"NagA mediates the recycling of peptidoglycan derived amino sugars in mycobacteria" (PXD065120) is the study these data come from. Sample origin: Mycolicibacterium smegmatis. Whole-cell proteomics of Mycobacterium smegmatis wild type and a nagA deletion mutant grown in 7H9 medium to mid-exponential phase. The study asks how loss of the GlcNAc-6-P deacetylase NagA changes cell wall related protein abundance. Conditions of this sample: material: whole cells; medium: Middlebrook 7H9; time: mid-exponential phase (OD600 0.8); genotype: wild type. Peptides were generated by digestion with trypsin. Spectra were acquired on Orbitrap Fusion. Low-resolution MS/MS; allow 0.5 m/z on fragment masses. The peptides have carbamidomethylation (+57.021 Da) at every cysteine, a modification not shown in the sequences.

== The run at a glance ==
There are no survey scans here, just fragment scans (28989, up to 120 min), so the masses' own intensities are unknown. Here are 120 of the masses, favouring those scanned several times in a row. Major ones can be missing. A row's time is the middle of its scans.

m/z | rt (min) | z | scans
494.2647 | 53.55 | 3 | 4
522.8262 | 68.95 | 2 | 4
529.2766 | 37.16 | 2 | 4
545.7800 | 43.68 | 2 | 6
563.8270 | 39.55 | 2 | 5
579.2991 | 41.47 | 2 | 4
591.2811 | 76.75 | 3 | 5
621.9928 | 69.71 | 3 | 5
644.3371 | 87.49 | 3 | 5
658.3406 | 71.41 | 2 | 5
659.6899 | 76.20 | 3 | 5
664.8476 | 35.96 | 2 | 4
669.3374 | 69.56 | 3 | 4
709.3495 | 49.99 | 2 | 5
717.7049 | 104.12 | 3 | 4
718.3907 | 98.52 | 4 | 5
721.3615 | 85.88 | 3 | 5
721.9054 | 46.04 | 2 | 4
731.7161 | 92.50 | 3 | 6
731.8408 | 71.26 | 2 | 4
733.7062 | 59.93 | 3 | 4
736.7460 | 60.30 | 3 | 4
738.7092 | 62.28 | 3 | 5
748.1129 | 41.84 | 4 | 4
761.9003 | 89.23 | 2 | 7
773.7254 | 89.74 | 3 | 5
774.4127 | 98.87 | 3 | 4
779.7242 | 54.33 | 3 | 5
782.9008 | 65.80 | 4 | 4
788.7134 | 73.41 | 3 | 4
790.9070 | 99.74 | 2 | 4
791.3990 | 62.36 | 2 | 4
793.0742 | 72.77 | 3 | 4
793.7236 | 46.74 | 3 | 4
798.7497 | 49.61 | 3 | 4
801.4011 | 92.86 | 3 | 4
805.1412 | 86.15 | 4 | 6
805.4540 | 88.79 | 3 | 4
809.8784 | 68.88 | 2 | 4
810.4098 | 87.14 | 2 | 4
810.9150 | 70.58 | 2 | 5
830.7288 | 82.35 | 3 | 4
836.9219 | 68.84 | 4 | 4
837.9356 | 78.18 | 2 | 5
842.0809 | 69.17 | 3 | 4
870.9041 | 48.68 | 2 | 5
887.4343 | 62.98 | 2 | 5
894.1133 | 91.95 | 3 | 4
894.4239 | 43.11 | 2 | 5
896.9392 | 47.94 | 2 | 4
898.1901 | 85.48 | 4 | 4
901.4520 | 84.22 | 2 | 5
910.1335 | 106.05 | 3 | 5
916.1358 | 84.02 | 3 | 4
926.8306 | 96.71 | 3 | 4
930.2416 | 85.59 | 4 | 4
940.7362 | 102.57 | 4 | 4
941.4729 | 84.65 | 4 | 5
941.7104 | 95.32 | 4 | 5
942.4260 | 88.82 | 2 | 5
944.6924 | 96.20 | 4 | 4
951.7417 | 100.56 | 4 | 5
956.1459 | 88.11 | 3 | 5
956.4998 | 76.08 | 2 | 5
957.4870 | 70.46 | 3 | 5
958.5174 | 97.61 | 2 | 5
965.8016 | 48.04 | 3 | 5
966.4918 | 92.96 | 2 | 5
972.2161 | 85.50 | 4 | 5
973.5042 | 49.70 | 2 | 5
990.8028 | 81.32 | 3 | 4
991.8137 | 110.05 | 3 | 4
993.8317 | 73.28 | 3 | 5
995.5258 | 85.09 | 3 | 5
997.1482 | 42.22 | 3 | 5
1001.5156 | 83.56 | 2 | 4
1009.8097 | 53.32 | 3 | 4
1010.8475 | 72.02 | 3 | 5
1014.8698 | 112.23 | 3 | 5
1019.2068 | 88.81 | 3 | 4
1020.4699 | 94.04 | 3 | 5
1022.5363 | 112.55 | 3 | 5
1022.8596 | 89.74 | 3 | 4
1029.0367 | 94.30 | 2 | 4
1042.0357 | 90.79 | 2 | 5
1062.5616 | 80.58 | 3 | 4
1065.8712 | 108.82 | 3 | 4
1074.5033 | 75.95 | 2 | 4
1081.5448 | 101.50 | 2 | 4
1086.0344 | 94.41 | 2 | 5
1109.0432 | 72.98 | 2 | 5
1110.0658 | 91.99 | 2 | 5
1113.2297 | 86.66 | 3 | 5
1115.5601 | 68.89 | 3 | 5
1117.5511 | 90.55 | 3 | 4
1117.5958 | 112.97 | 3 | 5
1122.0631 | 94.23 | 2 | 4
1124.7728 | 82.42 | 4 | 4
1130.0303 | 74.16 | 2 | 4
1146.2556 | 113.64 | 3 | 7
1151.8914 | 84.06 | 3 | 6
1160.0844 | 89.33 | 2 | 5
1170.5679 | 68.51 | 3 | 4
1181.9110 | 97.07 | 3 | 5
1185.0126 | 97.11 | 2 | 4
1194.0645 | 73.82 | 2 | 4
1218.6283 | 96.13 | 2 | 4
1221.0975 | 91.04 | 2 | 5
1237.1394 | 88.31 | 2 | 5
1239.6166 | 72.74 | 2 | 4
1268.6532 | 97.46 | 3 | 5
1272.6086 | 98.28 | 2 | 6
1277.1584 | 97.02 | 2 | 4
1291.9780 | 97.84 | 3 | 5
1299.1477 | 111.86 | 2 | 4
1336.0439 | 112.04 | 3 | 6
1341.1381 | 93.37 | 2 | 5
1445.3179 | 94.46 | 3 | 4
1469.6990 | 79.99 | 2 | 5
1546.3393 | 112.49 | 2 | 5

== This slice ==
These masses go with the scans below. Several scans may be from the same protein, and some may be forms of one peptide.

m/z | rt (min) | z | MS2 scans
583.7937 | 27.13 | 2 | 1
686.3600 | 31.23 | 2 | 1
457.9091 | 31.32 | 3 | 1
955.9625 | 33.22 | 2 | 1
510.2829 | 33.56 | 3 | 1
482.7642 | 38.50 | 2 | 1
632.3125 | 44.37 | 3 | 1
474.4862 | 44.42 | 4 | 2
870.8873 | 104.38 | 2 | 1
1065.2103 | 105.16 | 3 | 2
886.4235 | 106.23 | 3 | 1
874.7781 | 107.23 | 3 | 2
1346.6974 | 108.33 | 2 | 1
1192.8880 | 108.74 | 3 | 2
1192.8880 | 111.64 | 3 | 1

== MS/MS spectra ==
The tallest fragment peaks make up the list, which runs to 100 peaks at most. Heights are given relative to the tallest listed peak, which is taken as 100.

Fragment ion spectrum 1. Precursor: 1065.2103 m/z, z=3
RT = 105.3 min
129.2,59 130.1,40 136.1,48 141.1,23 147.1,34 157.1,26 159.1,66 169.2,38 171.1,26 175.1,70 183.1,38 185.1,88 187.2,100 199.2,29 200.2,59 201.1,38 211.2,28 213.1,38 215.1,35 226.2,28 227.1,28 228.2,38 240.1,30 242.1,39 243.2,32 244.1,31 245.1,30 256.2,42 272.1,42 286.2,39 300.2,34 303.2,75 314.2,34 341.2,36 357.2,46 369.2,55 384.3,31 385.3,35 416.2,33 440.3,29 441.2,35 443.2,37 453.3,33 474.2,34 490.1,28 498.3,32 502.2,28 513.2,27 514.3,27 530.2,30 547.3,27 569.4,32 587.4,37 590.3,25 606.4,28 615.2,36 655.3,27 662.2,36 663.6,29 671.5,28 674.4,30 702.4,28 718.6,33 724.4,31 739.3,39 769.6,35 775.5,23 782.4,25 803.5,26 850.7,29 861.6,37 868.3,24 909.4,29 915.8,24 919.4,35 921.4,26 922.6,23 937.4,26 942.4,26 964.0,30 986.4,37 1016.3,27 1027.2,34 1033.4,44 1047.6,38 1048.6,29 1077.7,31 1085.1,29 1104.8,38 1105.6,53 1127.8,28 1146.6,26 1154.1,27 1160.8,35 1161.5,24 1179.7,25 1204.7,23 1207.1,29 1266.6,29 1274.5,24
Putative peptide: ALALQFHPEVDVDLLEGWLADDREGISGK (confidence 0.90)
Fragment matches:
| m/z | ion |
|---|---|
| 147.1 | y1 |
| 590.3 | y6 |
| 861.6 | y8 |
| 1047.6 | y10 |
| 1160.8 | y11 |
| 702.4 | y13^2+ |
| 937.4 | y17^2+ |
| 1207.1 | y22^2+ |
| 185.1 | b2 |
| 256.2 | b3 |
| 369.2 | b4 |
| 718.6 | b13^2+ |
| 1085.1 | y20-H2O^2+ |
| 1204.7 | b11-NH3 |
| 157.1 | a2 |
| 228.2 | a3 |
| 159.1 | imm. W |
| 1048.6 | y10 M+1 |

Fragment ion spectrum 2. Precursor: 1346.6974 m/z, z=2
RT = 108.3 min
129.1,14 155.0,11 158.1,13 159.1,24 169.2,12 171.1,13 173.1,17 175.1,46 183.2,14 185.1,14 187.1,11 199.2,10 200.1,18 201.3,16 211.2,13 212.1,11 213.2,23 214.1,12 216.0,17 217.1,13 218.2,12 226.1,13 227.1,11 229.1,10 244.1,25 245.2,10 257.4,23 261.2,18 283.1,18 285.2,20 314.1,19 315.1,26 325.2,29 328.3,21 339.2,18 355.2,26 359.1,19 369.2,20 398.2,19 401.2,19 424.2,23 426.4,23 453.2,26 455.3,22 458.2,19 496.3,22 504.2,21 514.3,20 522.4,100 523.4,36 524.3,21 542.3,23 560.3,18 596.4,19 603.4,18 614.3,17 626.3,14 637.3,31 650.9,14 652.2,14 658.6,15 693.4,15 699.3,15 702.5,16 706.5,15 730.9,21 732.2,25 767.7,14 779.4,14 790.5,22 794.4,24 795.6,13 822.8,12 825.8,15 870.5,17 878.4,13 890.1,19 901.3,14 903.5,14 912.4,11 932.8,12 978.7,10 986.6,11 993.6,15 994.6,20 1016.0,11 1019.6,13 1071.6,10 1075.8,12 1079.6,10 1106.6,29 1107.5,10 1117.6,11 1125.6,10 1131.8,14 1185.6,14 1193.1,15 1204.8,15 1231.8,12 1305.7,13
Putative peptide: AADAGVGILGVCFGGQLLAQTFGGSVAR (confidence 0.90)
Fragment matches:
| m/z | ion |
|---|---|
| 175.1 | y1 |
| 693.4 | y7 |
| 794.4 | y8 |
| 993.6 | y10 |
| 1106.6 | y11 |
| 542.3 | b7 |
| 1231.8 | b13 |
| 158.1 | y1-NH3 |
| 229.1 | y2-NH3 |
| 637.3 | b8-H2O |
| 514.3 | a7 |
| 795.6 | y8 M+1 |
| 1107.5 | y11 M+1 |

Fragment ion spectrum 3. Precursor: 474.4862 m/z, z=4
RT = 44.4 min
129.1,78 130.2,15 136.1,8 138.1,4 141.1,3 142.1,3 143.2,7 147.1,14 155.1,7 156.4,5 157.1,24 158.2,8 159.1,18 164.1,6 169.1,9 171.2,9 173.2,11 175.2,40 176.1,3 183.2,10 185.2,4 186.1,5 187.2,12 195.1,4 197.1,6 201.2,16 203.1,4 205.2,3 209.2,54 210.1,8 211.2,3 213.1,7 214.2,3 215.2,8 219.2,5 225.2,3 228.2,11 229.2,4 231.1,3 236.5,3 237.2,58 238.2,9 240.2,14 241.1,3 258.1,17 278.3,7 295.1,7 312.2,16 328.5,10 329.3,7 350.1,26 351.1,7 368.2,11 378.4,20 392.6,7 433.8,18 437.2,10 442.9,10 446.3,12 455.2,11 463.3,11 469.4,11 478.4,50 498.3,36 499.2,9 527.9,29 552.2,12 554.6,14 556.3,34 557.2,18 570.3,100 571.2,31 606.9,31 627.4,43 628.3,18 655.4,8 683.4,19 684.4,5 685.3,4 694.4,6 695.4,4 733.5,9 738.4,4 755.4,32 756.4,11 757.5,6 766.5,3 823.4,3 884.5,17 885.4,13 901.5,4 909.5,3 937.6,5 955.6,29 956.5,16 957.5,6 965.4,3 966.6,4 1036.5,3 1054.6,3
Putative peptide: HVMSDITGVAEKEWHR (confidence 0.99)
Fragment matches:
| m/z | ion |
|---|---|
| 175.2 | y1 |
| 312.2 | y2 |
| 498.3 | y3 |
| 627.4 | y4 |
| 755.4 | y5 |
| 378.4 | y5^2+ |
| 884.5 | y6 |
| 955.6 | y7 |
| 478.4 | y7^2+ |
| 1054.6 | y8 |
| 527.9 | y8^2+ |
| 556.3 | y9^2+ |
| 606.9 | y10^2+ |
| 237.2 | b2 |
| 368.2 | b3 |
| 455.2 | b4 |
| 228.2 | b4^2+ |
| 570.3 | b5 |
| 683.4 | b6 |
| 738.4 | y5-NH3 |
| 937.6 | y7-H2O |
| 350.1 | b3-H2O |
| 437.2 | b4-H2O |
| 552.2 | b5-H2O |
| 823.4 | b8-H2O |
| 209.2 | a2 |
| 157.1 | y1-H2O or y2^2+ |
| 442.9 | y6^2+ or y11^3+ |
| 159.1 | imm. W |
| 351.1 | b3-H2O M+1 |
| 499.2 | y3 M+1 |
| 571.2 | b5 M+1 |
| 628.3 | y4 M+1 |
| 684.4 | b6 M+1 |
| 756.4 | y5 M+1 |
| 956.5 | y7 M+1 |

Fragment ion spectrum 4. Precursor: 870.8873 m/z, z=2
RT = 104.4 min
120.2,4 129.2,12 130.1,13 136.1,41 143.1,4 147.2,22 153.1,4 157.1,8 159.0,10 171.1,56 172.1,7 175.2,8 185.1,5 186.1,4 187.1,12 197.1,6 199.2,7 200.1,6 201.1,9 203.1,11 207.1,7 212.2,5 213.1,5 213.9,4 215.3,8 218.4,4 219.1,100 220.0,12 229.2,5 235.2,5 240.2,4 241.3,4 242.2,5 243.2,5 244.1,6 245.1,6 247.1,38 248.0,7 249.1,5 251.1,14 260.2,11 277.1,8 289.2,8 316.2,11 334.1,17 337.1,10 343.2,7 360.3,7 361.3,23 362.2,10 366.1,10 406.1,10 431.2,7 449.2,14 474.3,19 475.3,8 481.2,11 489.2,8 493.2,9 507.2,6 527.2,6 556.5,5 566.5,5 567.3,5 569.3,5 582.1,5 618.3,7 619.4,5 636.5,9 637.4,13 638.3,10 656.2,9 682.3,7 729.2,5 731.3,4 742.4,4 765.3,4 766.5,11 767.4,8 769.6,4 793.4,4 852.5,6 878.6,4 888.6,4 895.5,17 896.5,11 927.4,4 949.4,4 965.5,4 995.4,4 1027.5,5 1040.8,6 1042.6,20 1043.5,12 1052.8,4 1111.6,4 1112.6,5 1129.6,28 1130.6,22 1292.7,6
Putative peptide: DMSDYSFEEYLTIK (confidence 0.99)
Fragment matches:
| m/z | ion |
|---|---|
| 147.2 | y1 |
| 260.2 | y2 |
| 361.3 | y3 |
| 474.3 | y4 |
| 637.4 | y5 |
| 766.5 | y6 |
| 895.5 | y7 |
| 1042.6 | y8 |
| 1129.6 | y9 |
| 1292.7 | y10 |
| 247.1 | b2 |
| 334.1 | b3 |
| 449.2 | b4 |
| 129.2 | y1-H2O |
| 130.1 | y1-NH3 |
| 242.2 | y2-H2O |
| 343.2 | y3-H2O |
| 1111.6 | y9-H2O |
| 1112.6 | y9-NH3 |
| 229.2 | b2-H2O |
| 316.2 | b3-H2O |
| 431.2 | b4-H2O |
| 219.1 | a2 |
| 120.2 | imm. F |
| 136.1 | imm. Y |
| 475.3 | y4 M+1 |
| 896.5 | y7 M+1 |
| 1043.5 | y8 M+1 |
| 1130.6 | y9 M+1 |

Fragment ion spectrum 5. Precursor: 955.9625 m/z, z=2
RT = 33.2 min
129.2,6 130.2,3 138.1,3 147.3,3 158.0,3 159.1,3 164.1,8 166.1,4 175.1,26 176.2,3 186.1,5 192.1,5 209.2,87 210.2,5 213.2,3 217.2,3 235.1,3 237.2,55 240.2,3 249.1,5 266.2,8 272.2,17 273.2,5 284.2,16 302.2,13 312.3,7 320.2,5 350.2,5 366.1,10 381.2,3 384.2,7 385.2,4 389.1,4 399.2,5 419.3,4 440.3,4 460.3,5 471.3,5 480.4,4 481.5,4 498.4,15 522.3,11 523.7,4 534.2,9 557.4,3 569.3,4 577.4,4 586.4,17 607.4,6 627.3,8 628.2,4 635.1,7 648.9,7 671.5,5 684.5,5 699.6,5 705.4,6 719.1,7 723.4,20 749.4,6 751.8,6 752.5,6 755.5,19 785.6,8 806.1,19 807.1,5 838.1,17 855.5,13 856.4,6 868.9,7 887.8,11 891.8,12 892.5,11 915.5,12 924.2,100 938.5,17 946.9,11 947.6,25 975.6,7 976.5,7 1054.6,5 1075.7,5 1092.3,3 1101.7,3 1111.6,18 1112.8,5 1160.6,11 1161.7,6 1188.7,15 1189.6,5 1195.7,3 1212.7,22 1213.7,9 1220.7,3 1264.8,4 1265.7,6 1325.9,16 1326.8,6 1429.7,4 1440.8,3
Compared with scan 3, the neutral mass is about 15.99 Da heavier. The peaks in common include scan 3's b2, y1, y2, y3, y4, y5 and y8. Shifted by that mass: that scan's b3 to 384.2, b4 to 471.3, b5 to 586.4.
Putative peptide: HVM(ox)SDITGVAEKEWHR (confidence 0.99)
Fragment matches:
| m/z | ion |
|---|---|
| 175.1 | y1 |
| 312.3 | y2 |
| 498.4 | y3 |
| 627.3 | y4 |
| 755.5 | y5 |
| 1054.6 | y8 |
| 1111.6 | y9 |
| 1212.7 | y10 |
| 1325.9 | y11 |
| 1440.8 | y12 |
| 838.1 | y14^2+ |
| 887.8 | y15^2+ |
| 237.2 | b2 |
| 384.2 | b3 |
| 471.3 | b4 |
| 586.4 | b5 |
| 480.4 | y3-H2O |
| 1195.7 | y10-NH3 |
| 366.1 | b3-H2O |
| 209.2 | a2 |
| 671.5 | a6 |
| 938.5 | b9-H2O or y7-NH3 |
| 946.9 | prec-H2O^2+ |
| 159.1 | imm. W |
| 628.2 | y4 M+1 |
| 1112.8 | y9 M+1 |
| 1213.7 | y10 M+1 |
| 1326.8 | y11 M+1 |

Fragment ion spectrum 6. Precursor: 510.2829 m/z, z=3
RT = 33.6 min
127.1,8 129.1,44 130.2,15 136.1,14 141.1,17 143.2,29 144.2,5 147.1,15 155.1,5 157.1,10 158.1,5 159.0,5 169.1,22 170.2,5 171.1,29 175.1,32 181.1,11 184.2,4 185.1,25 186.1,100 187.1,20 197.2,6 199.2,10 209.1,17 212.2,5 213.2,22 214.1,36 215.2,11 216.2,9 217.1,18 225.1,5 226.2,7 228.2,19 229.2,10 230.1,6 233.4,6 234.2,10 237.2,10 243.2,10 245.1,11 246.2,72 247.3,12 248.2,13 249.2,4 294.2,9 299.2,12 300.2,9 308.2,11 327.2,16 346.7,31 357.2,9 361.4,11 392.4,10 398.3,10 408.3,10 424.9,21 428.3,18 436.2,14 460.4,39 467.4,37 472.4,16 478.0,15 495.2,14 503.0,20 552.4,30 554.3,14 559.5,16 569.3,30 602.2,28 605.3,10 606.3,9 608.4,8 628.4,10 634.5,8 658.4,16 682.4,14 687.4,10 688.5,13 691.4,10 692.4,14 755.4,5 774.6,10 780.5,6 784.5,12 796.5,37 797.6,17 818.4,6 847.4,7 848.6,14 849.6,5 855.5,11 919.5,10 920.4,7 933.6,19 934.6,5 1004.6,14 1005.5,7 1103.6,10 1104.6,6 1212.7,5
Putative peptide: NVIVVAHNLAHDAR (confidence 0.99)
Fragment matches:
| m/z | ion |
|---|---|
| 175.1 | y1 |
| 246.2 | y2 |
| 181.1 | y3^2+ |
| 569.3 | y5 |
| 682.4 | y6 |
| 796.5 | y7 |
| 933.6 | y8 |
| 467.4 | y8^2+ |
| 1004.6 | y9 |
| 503.0 | y9^2+ |
| 1103.6 | y10 |
| 552.4 | y10^2+ |
| 602.2 | y11^2+ |
| 658.4 | y12^2+ |
| 214.1 | b2 |
| 327.2 | b3 |
| 847.4 | b8 |
| 157.1 | y1-H2O |
| 228.2 | y2-H2O |
| 197.2 | b2-NH3 |
| 408.3 | b4-H2O |
| 186.1 | a2 |
| 299.2 | a3 |
| 797.6 | y7 M+1 |
| 934.6 | y8 M+1 |
| 1005.5 | y9 M+1 |
| 1104.6 | y10 M+1 |

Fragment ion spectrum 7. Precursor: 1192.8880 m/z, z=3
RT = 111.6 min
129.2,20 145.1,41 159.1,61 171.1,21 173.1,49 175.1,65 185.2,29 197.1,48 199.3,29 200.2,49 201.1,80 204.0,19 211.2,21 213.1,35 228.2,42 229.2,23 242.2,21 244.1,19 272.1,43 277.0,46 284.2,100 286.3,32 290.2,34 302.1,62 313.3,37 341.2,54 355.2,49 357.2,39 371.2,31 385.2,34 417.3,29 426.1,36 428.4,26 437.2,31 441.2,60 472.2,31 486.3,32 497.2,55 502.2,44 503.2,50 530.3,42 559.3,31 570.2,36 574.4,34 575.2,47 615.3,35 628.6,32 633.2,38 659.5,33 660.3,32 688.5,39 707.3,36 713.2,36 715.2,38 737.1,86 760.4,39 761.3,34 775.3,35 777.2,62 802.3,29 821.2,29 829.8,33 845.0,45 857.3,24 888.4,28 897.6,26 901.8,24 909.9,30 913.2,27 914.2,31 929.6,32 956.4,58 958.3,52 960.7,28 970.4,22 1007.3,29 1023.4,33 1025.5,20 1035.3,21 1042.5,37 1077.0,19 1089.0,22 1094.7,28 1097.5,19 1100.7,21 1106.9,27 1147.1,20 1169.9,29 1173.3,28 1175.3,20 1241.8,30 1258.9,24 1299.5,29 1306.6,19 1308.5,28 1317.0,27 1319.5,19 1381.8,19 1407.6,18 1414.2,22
Putative peptide: AETAEVGWFELDTDDAGLIAPGPWFQWHFDR (confidence 0.99)
Fragment matches:
| m/z | ion |
|---|---|
| 175.1 | y1 |
| 290.2 | y2 |
| 437.2 | y3 |
| 574.4 | y4 |
| 760.4 | y5 |
| 888.4 | y6 |
| 1035.3 | y7 |
| 914.2 | y15^2+ |
| 1007.3 | y17^2+ |
| 201.1 | b2 |
| 302.1 | b3 |
| 502.2 | b5 |
| 960.7 | b18^2+ |
| 173.1 | a2 |
| 159.1 | imm. W |

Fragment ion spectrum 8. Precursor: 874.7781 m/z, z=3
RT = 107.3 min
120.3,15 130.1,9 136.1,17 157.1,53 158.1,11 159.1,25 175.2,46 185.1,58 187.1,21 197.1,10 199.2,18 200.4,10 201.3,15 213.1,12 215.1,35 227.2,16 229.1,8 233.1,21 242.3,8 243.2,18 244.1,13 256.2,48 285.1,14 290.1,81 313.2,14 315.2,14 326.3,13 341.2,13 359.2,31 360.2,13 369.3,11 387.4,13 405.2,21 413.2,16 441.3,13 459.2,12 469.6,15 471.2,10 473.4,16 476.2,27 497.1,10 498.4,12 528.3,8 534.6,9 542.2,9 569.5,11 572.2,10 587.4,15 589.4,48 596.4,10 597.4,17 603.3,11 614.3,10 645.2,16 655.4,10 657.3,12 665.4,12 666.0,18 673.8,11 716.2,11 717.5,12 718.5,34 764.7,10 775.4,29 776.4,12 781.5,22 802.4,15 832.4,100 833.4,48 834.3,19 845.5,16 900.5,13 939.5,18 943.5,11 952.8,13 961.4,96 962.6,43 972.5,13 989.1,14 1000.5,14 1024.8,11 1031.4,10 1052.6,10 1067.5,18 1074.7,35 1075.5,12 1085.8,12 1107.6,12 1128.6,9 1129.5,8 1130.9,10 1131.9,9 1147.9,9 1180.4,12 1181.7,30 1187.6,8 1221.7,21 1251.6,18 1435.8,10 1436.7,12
Compared with scan 1, this peptide measures about 571.30 Da lighter. Shared peaks include scan 1's b2, b3, b4 and b13^2+. Moved by the same mass: scan 1's y8 to 290.1 (y2 here), y10 to 476.2 (y4 here), y11 to 589.4 (y5 here).
Putative peptide: ALALQFHPEVDVDLLEGWLADDR (confidence 0.99)
Fragment matches:
| m/z | ion |
|---|---|
| 175.2 | y1 |
| 290.1 | y2 |
| 405.2 | y3 |
| 476.2 | y4 |
| 589.4 | y5 |
| 775.4 | y6 |
| 832.4 | y7 |
| 961.4 | y8 |
| 1074.7 | y9 |
| 1187.6 | y10 |
| 185.1 | b2 |
| 256.2 | b3 |
| 369.3 | b4 |
| 781.5 | b7 |
| 1221.7 | b11 |
| 1435.8 | b13 |
| 718.5 | b13^2+ |
| 459.2 | y4-NH3 |
| 943.5 | y8-H2O |
| 157.1 | a2 or y1-H2O |
| 120.3 | imm. F |
| 159.1 | imm. W |
| 776.4 | y6 M+1 |
| 833.4 | y7 M+1 |
| 962.6 | y8 M+1 |
| 1075.5 | y9 M+1 |

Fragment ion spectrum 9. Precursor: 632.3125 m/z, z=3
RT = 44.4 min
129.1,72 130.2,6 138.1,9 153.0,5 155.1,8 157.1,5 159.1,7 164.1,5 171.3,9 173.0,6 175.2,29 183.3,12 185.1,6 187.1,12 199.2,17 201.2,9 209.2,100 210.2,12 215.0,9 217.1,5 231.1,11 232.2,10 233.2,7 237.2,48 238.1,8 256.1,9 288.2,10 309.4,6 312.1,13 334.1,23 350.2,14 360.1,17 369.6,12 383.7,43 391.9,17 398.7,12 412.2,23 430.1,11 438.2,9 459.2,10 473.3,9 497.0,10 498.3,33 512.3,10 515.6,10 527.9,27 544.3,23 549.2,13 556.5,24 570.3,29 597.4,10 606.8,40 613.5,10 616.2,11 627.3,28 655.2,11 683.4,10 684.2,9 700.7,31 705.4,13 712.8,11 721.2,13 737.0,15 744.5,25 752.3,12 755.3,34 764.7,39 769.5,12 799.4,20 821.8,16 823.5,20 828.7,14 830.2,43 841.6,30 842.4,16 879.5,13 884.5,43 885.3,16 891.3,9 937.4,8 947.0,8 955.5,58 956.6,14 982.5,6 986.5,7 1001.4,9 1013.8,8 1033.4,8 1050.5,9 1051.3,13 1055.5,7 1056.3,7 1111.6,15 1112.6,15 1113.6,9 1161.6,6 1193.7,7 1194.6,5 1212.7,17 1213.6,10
Same neutral mass as scan 3, in a different charge state and at about the same time. Recurring here: that scan's y3, y4, y5, y6, y7, y8^2+, y9^2+ and y10^2+.
Putative peptide: HVMSDITGVAEKEWHR (confidence 0.99)
Fragment matches:
| m/z | ion |
|---|---|
| 175.2 | y1 |
| 312.1 | y2 |
| 498.3 | y3 |
| 627.3 | y4 |
| 755.3 | y5 |
| 884.5 | y6 |
| 955.5 | y7 |
| 527.9 | y8^2+ |
| 1111.6 | y9 |
| 556.5 | y9^2+ |
| 1212.7 | y10 |
| 606.8 | y10^2+ |
| 721.2 | y12^2+ |
| 764.7 | y13^2+ |
| 830.2 | y14^2+ |
| 879.5 | y15^2+ |
| 237.2 | b2 |
| 570.3 | b5 |
| 683.4 | b6 |
| 937.4 | y7-H2O |
| 350.2 | b3-H2O |
| 209.2 | a2 |
| 159.1 | imm. W |
| 885.3 | y6 M+1 |
| 956.6 | y7 M+1 |
| 1213.6 | y10 M+1 |

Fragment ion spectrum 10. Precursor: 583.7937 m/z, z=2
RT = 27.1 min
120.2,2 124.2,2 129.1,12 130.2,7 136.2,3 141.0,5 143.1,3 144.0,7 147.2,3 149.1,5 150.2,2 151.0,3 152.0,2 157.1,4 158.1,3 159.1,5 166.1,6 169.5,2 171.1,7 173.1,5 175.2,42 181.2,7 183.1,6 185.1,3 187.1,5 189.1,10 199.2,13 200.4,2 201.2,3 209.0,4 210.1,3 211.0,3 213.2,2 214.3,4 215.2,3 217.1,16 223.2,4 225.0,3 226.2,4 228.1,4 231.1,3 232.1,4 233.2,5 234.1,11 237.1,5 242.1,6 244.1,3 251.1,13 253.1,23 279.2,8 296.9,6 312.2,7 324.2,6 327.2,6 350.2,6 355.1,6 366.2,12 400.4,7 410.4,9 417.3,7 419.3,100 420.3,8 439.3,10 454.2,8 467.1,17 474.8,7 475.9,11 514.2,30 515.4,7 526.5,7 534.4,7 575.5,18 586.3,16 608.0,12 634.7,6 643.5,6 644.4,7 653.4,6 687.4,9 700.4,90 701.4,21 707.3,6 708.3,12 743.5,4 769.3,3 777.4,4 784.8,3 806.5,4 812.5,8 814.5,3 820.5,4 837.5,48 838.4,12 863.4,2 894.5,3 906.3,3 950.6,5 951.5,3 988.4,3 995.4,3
Putative peptide: DTLHDAPIER (confidence 0.99)
Fragment matches:
| m/z | ion |
|---|---|
| 175.2 | y1 |
| 417.3 | y3 |
| 514.2 | y4 |
| 700.4 | y6 |
| 837.5 | y7 |
| 419.3 | y7^2+ |
| 950.6 | y8 |
| 475.9 | y8^2+ |
| 217.1 | b2 |
| 863.4 | b8 |
| 157.1 | y1-H2O |
| 410.4 | y7-H2O^2+ |
| 199.2 | b2-H2O |
| 312.2 | b3-H2O |
| 189.1 | a2 |
| 439.3 | a4 |
| 515.4 | y4 M+1 |
| 701.4 | y6 M+1 |
| 838.4 | y7 M+1 |
| 951.5 | y8 M+1 |

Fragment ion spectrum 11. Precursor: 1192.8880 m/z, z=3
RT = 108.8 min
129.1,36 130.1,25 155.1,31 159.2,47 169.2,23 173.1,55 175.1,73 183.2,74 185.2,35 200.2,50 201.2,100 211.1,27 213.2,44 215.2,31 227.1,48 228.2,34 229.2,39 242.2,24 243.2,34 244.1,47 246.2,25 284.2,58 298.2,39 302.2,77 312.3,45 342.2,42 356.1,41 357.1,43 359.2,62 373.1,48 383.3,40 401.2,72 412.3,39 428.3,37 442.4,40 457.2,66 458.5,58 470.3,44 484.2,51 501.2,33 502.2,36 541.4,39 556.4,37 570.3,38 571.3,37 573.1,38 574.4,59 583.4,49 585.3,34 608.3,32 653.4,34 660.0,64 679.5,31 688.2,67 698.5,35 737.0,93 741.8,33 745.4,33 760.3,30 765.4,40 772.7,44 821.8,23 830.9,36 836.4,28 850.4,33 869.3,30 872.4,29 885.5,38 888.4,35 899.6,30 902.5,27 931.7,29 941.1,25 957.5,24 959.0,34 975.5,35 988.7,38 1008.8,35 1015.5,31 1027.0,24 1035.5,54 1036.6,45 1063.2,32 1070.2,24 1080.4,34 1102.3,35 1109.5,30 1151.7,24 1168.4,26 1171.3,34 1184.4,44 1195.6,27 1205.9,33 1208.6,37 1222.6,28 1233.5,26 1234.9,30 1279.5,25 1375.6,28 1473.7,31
The same precursor as scan 7, but 3 min earlier. Shared peaks include that scan's b2, b3, b5, y1, y4, y5, y6 and y7.
Putative peptide: AETAEVGWFELDTDDAGLIAPGPWFQWHFDR (confidence 0.99)
Fragment matches:
| m/z | ion |
|---|---|
| 175.1 | y1 |
| 574.4 | y4 |
| 760.3 | y5 |
| 888.4 | y6 |
| 1035.5 | y7 |
| 1375.6 | y10 |
| 201.2 | b2 |
| 302.2 | b3 |
| 373.1 | b4 |
| 502.2 | b5 |
| 173.1 | a2 |
| 159.2 | imm. W |
| 1036.6 | y7 M+1 |

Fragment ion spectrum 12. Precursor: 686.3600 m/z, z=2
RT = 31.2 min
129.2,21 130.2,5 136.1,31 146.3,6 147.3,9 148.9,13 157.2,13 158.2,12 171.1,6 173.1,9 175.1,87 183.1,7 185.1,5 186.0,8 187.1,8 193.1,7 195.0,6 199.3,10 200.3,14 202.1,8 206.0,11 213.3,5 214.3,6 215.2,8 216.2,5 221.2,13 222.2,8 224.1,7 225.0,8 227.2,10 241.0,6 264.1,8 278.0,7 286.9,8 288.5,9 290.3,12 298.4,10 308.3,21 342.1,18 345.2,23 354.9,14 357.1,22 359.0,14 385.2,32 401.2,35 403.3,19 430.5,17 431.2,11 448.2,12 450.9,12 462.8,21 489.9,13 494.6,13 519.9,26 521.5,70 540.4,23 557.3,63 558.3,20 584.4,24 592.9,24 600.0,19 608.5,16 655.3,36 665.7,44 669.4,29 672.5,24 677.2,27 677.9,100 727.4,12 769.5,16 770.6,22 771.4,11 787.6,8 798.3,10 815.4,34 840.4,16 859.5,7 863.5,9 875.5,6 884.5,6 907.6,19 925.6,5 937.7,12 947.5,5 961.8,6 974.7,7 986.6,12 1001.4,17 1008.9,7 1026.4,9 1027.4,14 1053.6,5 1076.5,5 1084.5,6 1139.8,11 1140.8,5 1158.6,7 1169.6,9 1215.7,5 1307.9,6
Putative peptide: LGYNHDDLRLR (confidence 0.99)
Fragment matches:
| m/z | ion |
|---|---|
| 175.1 | y1 |
| 288.5 | y2 |
| 557.3 | y4 |
| 672.5 | y5 |
| 787.6 | y6 |
| 462.8 | y7^2+ |
| 519.9 | y8^2+ |
| 171.1 | b2 |
| 448.2 | b4 |
| 815.4 | b7 |
| 1084.5 | b9 |
| 157.2 | y1-H2O |
| 540.4 | y4-NH3 |
| 769.5 | y6-H2O |
| 385.2 | y6-H2O^2+ |
| 431.2 | b4-NH3 |
| 798.3 | b7-NH3 |
| 677.2 | prec-H2O^2+ |
| 136.1 | imm. Y |
| 558.3 | y4 M+1 |

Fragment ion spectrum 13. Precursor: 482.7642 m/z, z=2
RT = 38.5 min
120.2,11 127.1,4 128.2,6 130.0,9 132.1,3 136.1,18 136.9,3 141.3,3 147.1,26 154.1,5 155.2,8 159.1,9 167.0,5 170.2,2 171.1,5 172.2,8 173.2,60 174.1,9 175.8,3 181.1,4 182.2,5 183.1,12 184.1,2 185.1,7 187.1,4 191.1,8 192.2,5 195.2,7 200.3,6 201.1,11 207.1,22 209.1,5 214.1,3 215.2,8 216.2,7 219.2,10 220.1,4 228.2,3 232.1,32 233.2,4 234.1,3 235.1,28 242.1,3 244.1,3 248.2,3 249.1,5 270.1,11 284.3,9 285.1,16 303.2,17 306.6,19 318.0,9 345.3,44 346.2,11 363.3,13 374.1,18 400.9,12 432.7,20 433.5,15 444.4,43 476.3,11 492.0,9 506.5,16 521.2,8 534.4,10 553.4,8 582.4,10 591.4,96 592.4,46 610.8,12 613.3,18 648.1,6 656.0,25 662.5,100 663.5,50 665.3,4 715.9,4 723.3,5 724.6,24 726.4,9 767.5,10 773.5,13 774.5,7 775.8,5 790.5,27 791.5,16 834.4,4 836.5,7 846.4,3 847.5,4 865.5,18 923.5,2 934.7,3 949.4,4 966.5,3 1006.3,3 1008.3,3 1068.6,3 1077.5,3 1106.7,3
Putative peptide: SSQAFVLGR (confidence 0.99)
Fragment matches:
| m/z | ion |
|---|---|
| 232.1 | y2 |
| 345.3 | y3 |
| 444.4 | y4 |
| 591.4 | y5 |
| 662.5 | y6 |
| 303.2 | b3 |
| 374.1 | b4 |
| 521.2 | b5 |
| 215.2 | y2-NH3 |
| 285.1 | b3-H2O |
| 147.1 | a2 |
| 773.5 | y7-NH3 or b8-NH3 |
| 790.5 | y7 or b8 |
| 120.2 | imm. F |
| 592.4 | y5 M+1 |
| 663.5 | y6 M+1 |

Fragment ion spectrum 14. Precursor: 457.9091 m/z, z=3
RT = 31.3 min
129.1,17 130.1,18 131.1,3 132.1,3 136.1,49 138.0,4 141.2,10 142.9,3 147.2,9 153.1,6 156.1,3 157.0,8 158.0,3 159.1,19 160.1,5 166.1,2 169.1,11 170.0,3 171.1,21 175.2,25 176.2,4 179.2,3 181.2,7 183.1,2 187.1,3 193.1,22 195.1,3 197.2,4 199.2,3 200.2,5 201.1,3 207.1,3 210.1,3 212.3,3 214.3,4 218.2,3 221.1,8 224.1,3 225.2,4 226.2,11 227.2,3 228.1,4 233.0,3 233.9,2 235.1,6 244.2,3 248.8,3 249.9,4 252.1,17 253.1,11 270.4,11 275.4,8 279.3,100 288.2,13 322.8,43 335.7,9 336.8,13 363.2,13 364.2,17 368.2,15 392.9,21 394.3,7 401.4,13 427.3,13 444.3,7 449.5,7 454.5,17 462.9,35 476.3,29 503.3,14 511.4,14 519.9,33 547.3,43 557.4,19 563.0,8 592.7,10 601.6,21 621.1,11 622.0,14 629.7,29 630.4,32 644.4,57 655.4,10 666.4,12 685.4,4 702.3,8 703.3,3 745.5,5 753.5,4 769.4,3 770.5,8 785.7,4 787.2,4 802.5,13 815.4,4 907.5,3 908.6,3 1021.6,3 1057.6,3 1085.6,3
The same neutral mass as scan 12, in a different charge state and at about the same time. Recurring here: that scan's b2, b7, y1, y2, y4, y7^2+ and y8^2+.
Putative peptide: LGYNHDDLRLR (confidence 0.99)
Fragment matches:
| m/z | ion |
|---|---|
| 175.2 | y1 |
| 288.2 | y2 |
| 444.3 | y3 |
| 557.4 | y4 |
| 279.3 | y4^2+ |
| 336.8 | y5^2+ |
| 462.9 | y7^2+ |
| 519.9 | y8^2+ |
| 601.6 | y9^2+ |
| 401.4 | y9^3+ |
| 629.7 | y10^2+ |
| 171.1 | b2 |
| 815.4 | b7 |
| 157.0 | y1-H2O |
| 427.3 | y3-NH3 |
| 655.4 | y5-NH3 |
| 153.1 | b2-H2O |
| 136.1 | imm. Y |

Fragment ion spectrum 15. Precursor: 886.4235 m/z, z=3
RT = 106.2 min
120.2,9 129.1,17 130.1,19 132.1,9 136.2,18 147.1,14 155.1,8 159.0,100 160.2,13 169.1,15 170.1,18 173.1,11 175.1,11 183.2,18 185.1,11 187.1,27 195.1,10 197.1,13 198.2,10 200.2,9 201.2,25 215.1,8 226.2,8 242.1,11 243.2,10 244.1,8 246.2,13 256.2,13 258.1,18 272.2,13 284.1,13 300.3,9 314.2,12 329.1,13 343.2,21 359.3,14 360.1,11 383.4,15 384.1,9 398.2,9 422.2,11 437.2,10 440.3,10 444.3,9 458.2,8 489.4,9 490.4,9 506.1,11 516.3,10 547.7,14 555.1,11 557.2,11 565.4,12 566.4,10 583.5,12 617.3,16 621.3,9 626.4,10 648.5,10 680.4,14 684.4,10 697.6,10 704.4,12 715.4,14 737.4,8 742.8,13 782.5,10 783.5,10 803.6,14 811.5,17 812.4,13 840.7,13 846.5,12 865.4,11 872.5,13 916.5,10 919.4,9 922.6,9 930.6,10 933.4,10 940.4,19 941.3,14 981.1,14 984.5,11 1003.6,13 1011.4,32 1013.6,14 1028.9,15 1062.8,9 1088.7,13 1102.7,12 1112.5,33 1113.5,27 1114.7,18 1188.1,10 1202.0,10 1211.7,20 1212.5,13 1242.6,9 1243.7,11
Putative peptide: WPVYEQSLVGTWVTAEMDMMRK (confidence 0.99)
Fragment matches:
| m/z | ion |
|---|---|
| 147.1 | y1 |
| 565.4 | y4 |
| 680.4 | y5 |
| 811.5 | y6 |
| 940.4 | y7 |
| 1011.4 | y8 |
| 1112.5 | y9 |
| 1211.7 | y10 |
| 284.1 | b2 |
| 383.4 | b3 |
| 1003.6 | b8 |
| 1102.7 | b9 |
| 872.5 | b7-H2O |
| 256.2 | a2 |
| 136.2 | imm. Y |
| 159.0 | imm. W |
| 941.3 | y7 M+1 |
| 1113.5 | y9 M+1 |
| 1212.5 | y10 M+1 |

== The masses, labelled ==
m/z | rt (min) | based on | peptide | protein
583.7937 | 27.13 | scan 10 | DTLHDAPIER | rmt4
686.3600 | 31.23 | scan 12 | LGYNHDDLRLR | Glutamine amidotransferase class-I (I7FPD2)
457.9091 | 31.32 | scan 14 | LGYNHDDLRLR | Glutamine amidotransferase class-I (I7FPD2)
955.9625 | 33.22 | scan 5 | HVM(ox)SDITGVAEKEWHR | Betaine-aldehyde dehydrogenase (I7FYK1)
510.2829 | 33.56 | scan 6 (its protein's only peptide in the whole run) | NVIVVAHNLAHDAR | ATP-dependent protease ATP-binding subunit ClpC2 (I7G7G0) (rests on one peptide)
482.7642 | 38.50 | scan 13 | SSQAFVLGR | Glutamine amidotransferase class-I (I7FPD2)
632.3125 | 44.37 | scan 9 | HVMSDITGVAEKEWHR | Betaine-aldehyde dehydrogenase (I7FYK1)
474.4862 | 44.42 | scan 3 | HVMSDITGVAEKEWHR | Betaine-aldehyde dehydrogenase (I7FYK1)
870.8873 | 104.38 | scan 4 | DMSDYSFEEYLTIK | Betaine-aldehyde dehydrogenase (I7FYK1)
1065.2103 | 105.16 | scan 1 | ALALQFHPEVDVDLLEGWLADDREGISGK | Glutamine amidotransferase class-I (I7FPD2)
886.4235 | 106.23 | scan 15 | WPVYEQSLVGTWVTAEMDMMRK | Glutamine amidotransferase class-I (I7FPD2)
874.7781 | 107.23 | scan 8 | ALALQFHPEVDVDLLEGWLADDR | Glutamine amidotransferase class-I (I7FPD2)
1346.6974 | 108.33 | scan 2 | AADAGVGILGVCFGGQLLAQTFGGSVAR | Glutamine amidotransferase class-I (I7FPD2)
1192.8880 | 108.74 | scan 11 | AETAEVGWFELDTDDAGLIAPGPWFQWHFDR | Glutamine amidotransferase class-I (I7FPD2)
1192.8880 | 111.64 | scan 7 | AETAEVGWFELDTDDAGLIAPGPWFQWHFDR | Glutamine amidotransferase class-I (I7FPD2)

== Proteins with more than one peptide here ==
- Scans 1, 2, 7, 8, 11, 12, 13, 14 and 15: 7 peptides of Glutamine amidotransferase class-I (MSMEI_4116, I7FPD2). These scans cover residues 72-152 and 168-216 of its 246 residues.
- Scans 3, 4, 5 and 9: 2 peptides of Betaine-aldehyde dehydrogenase (MSMEI_1625, I7FYK1). These scans cover residues 460-489 of its 495 residues.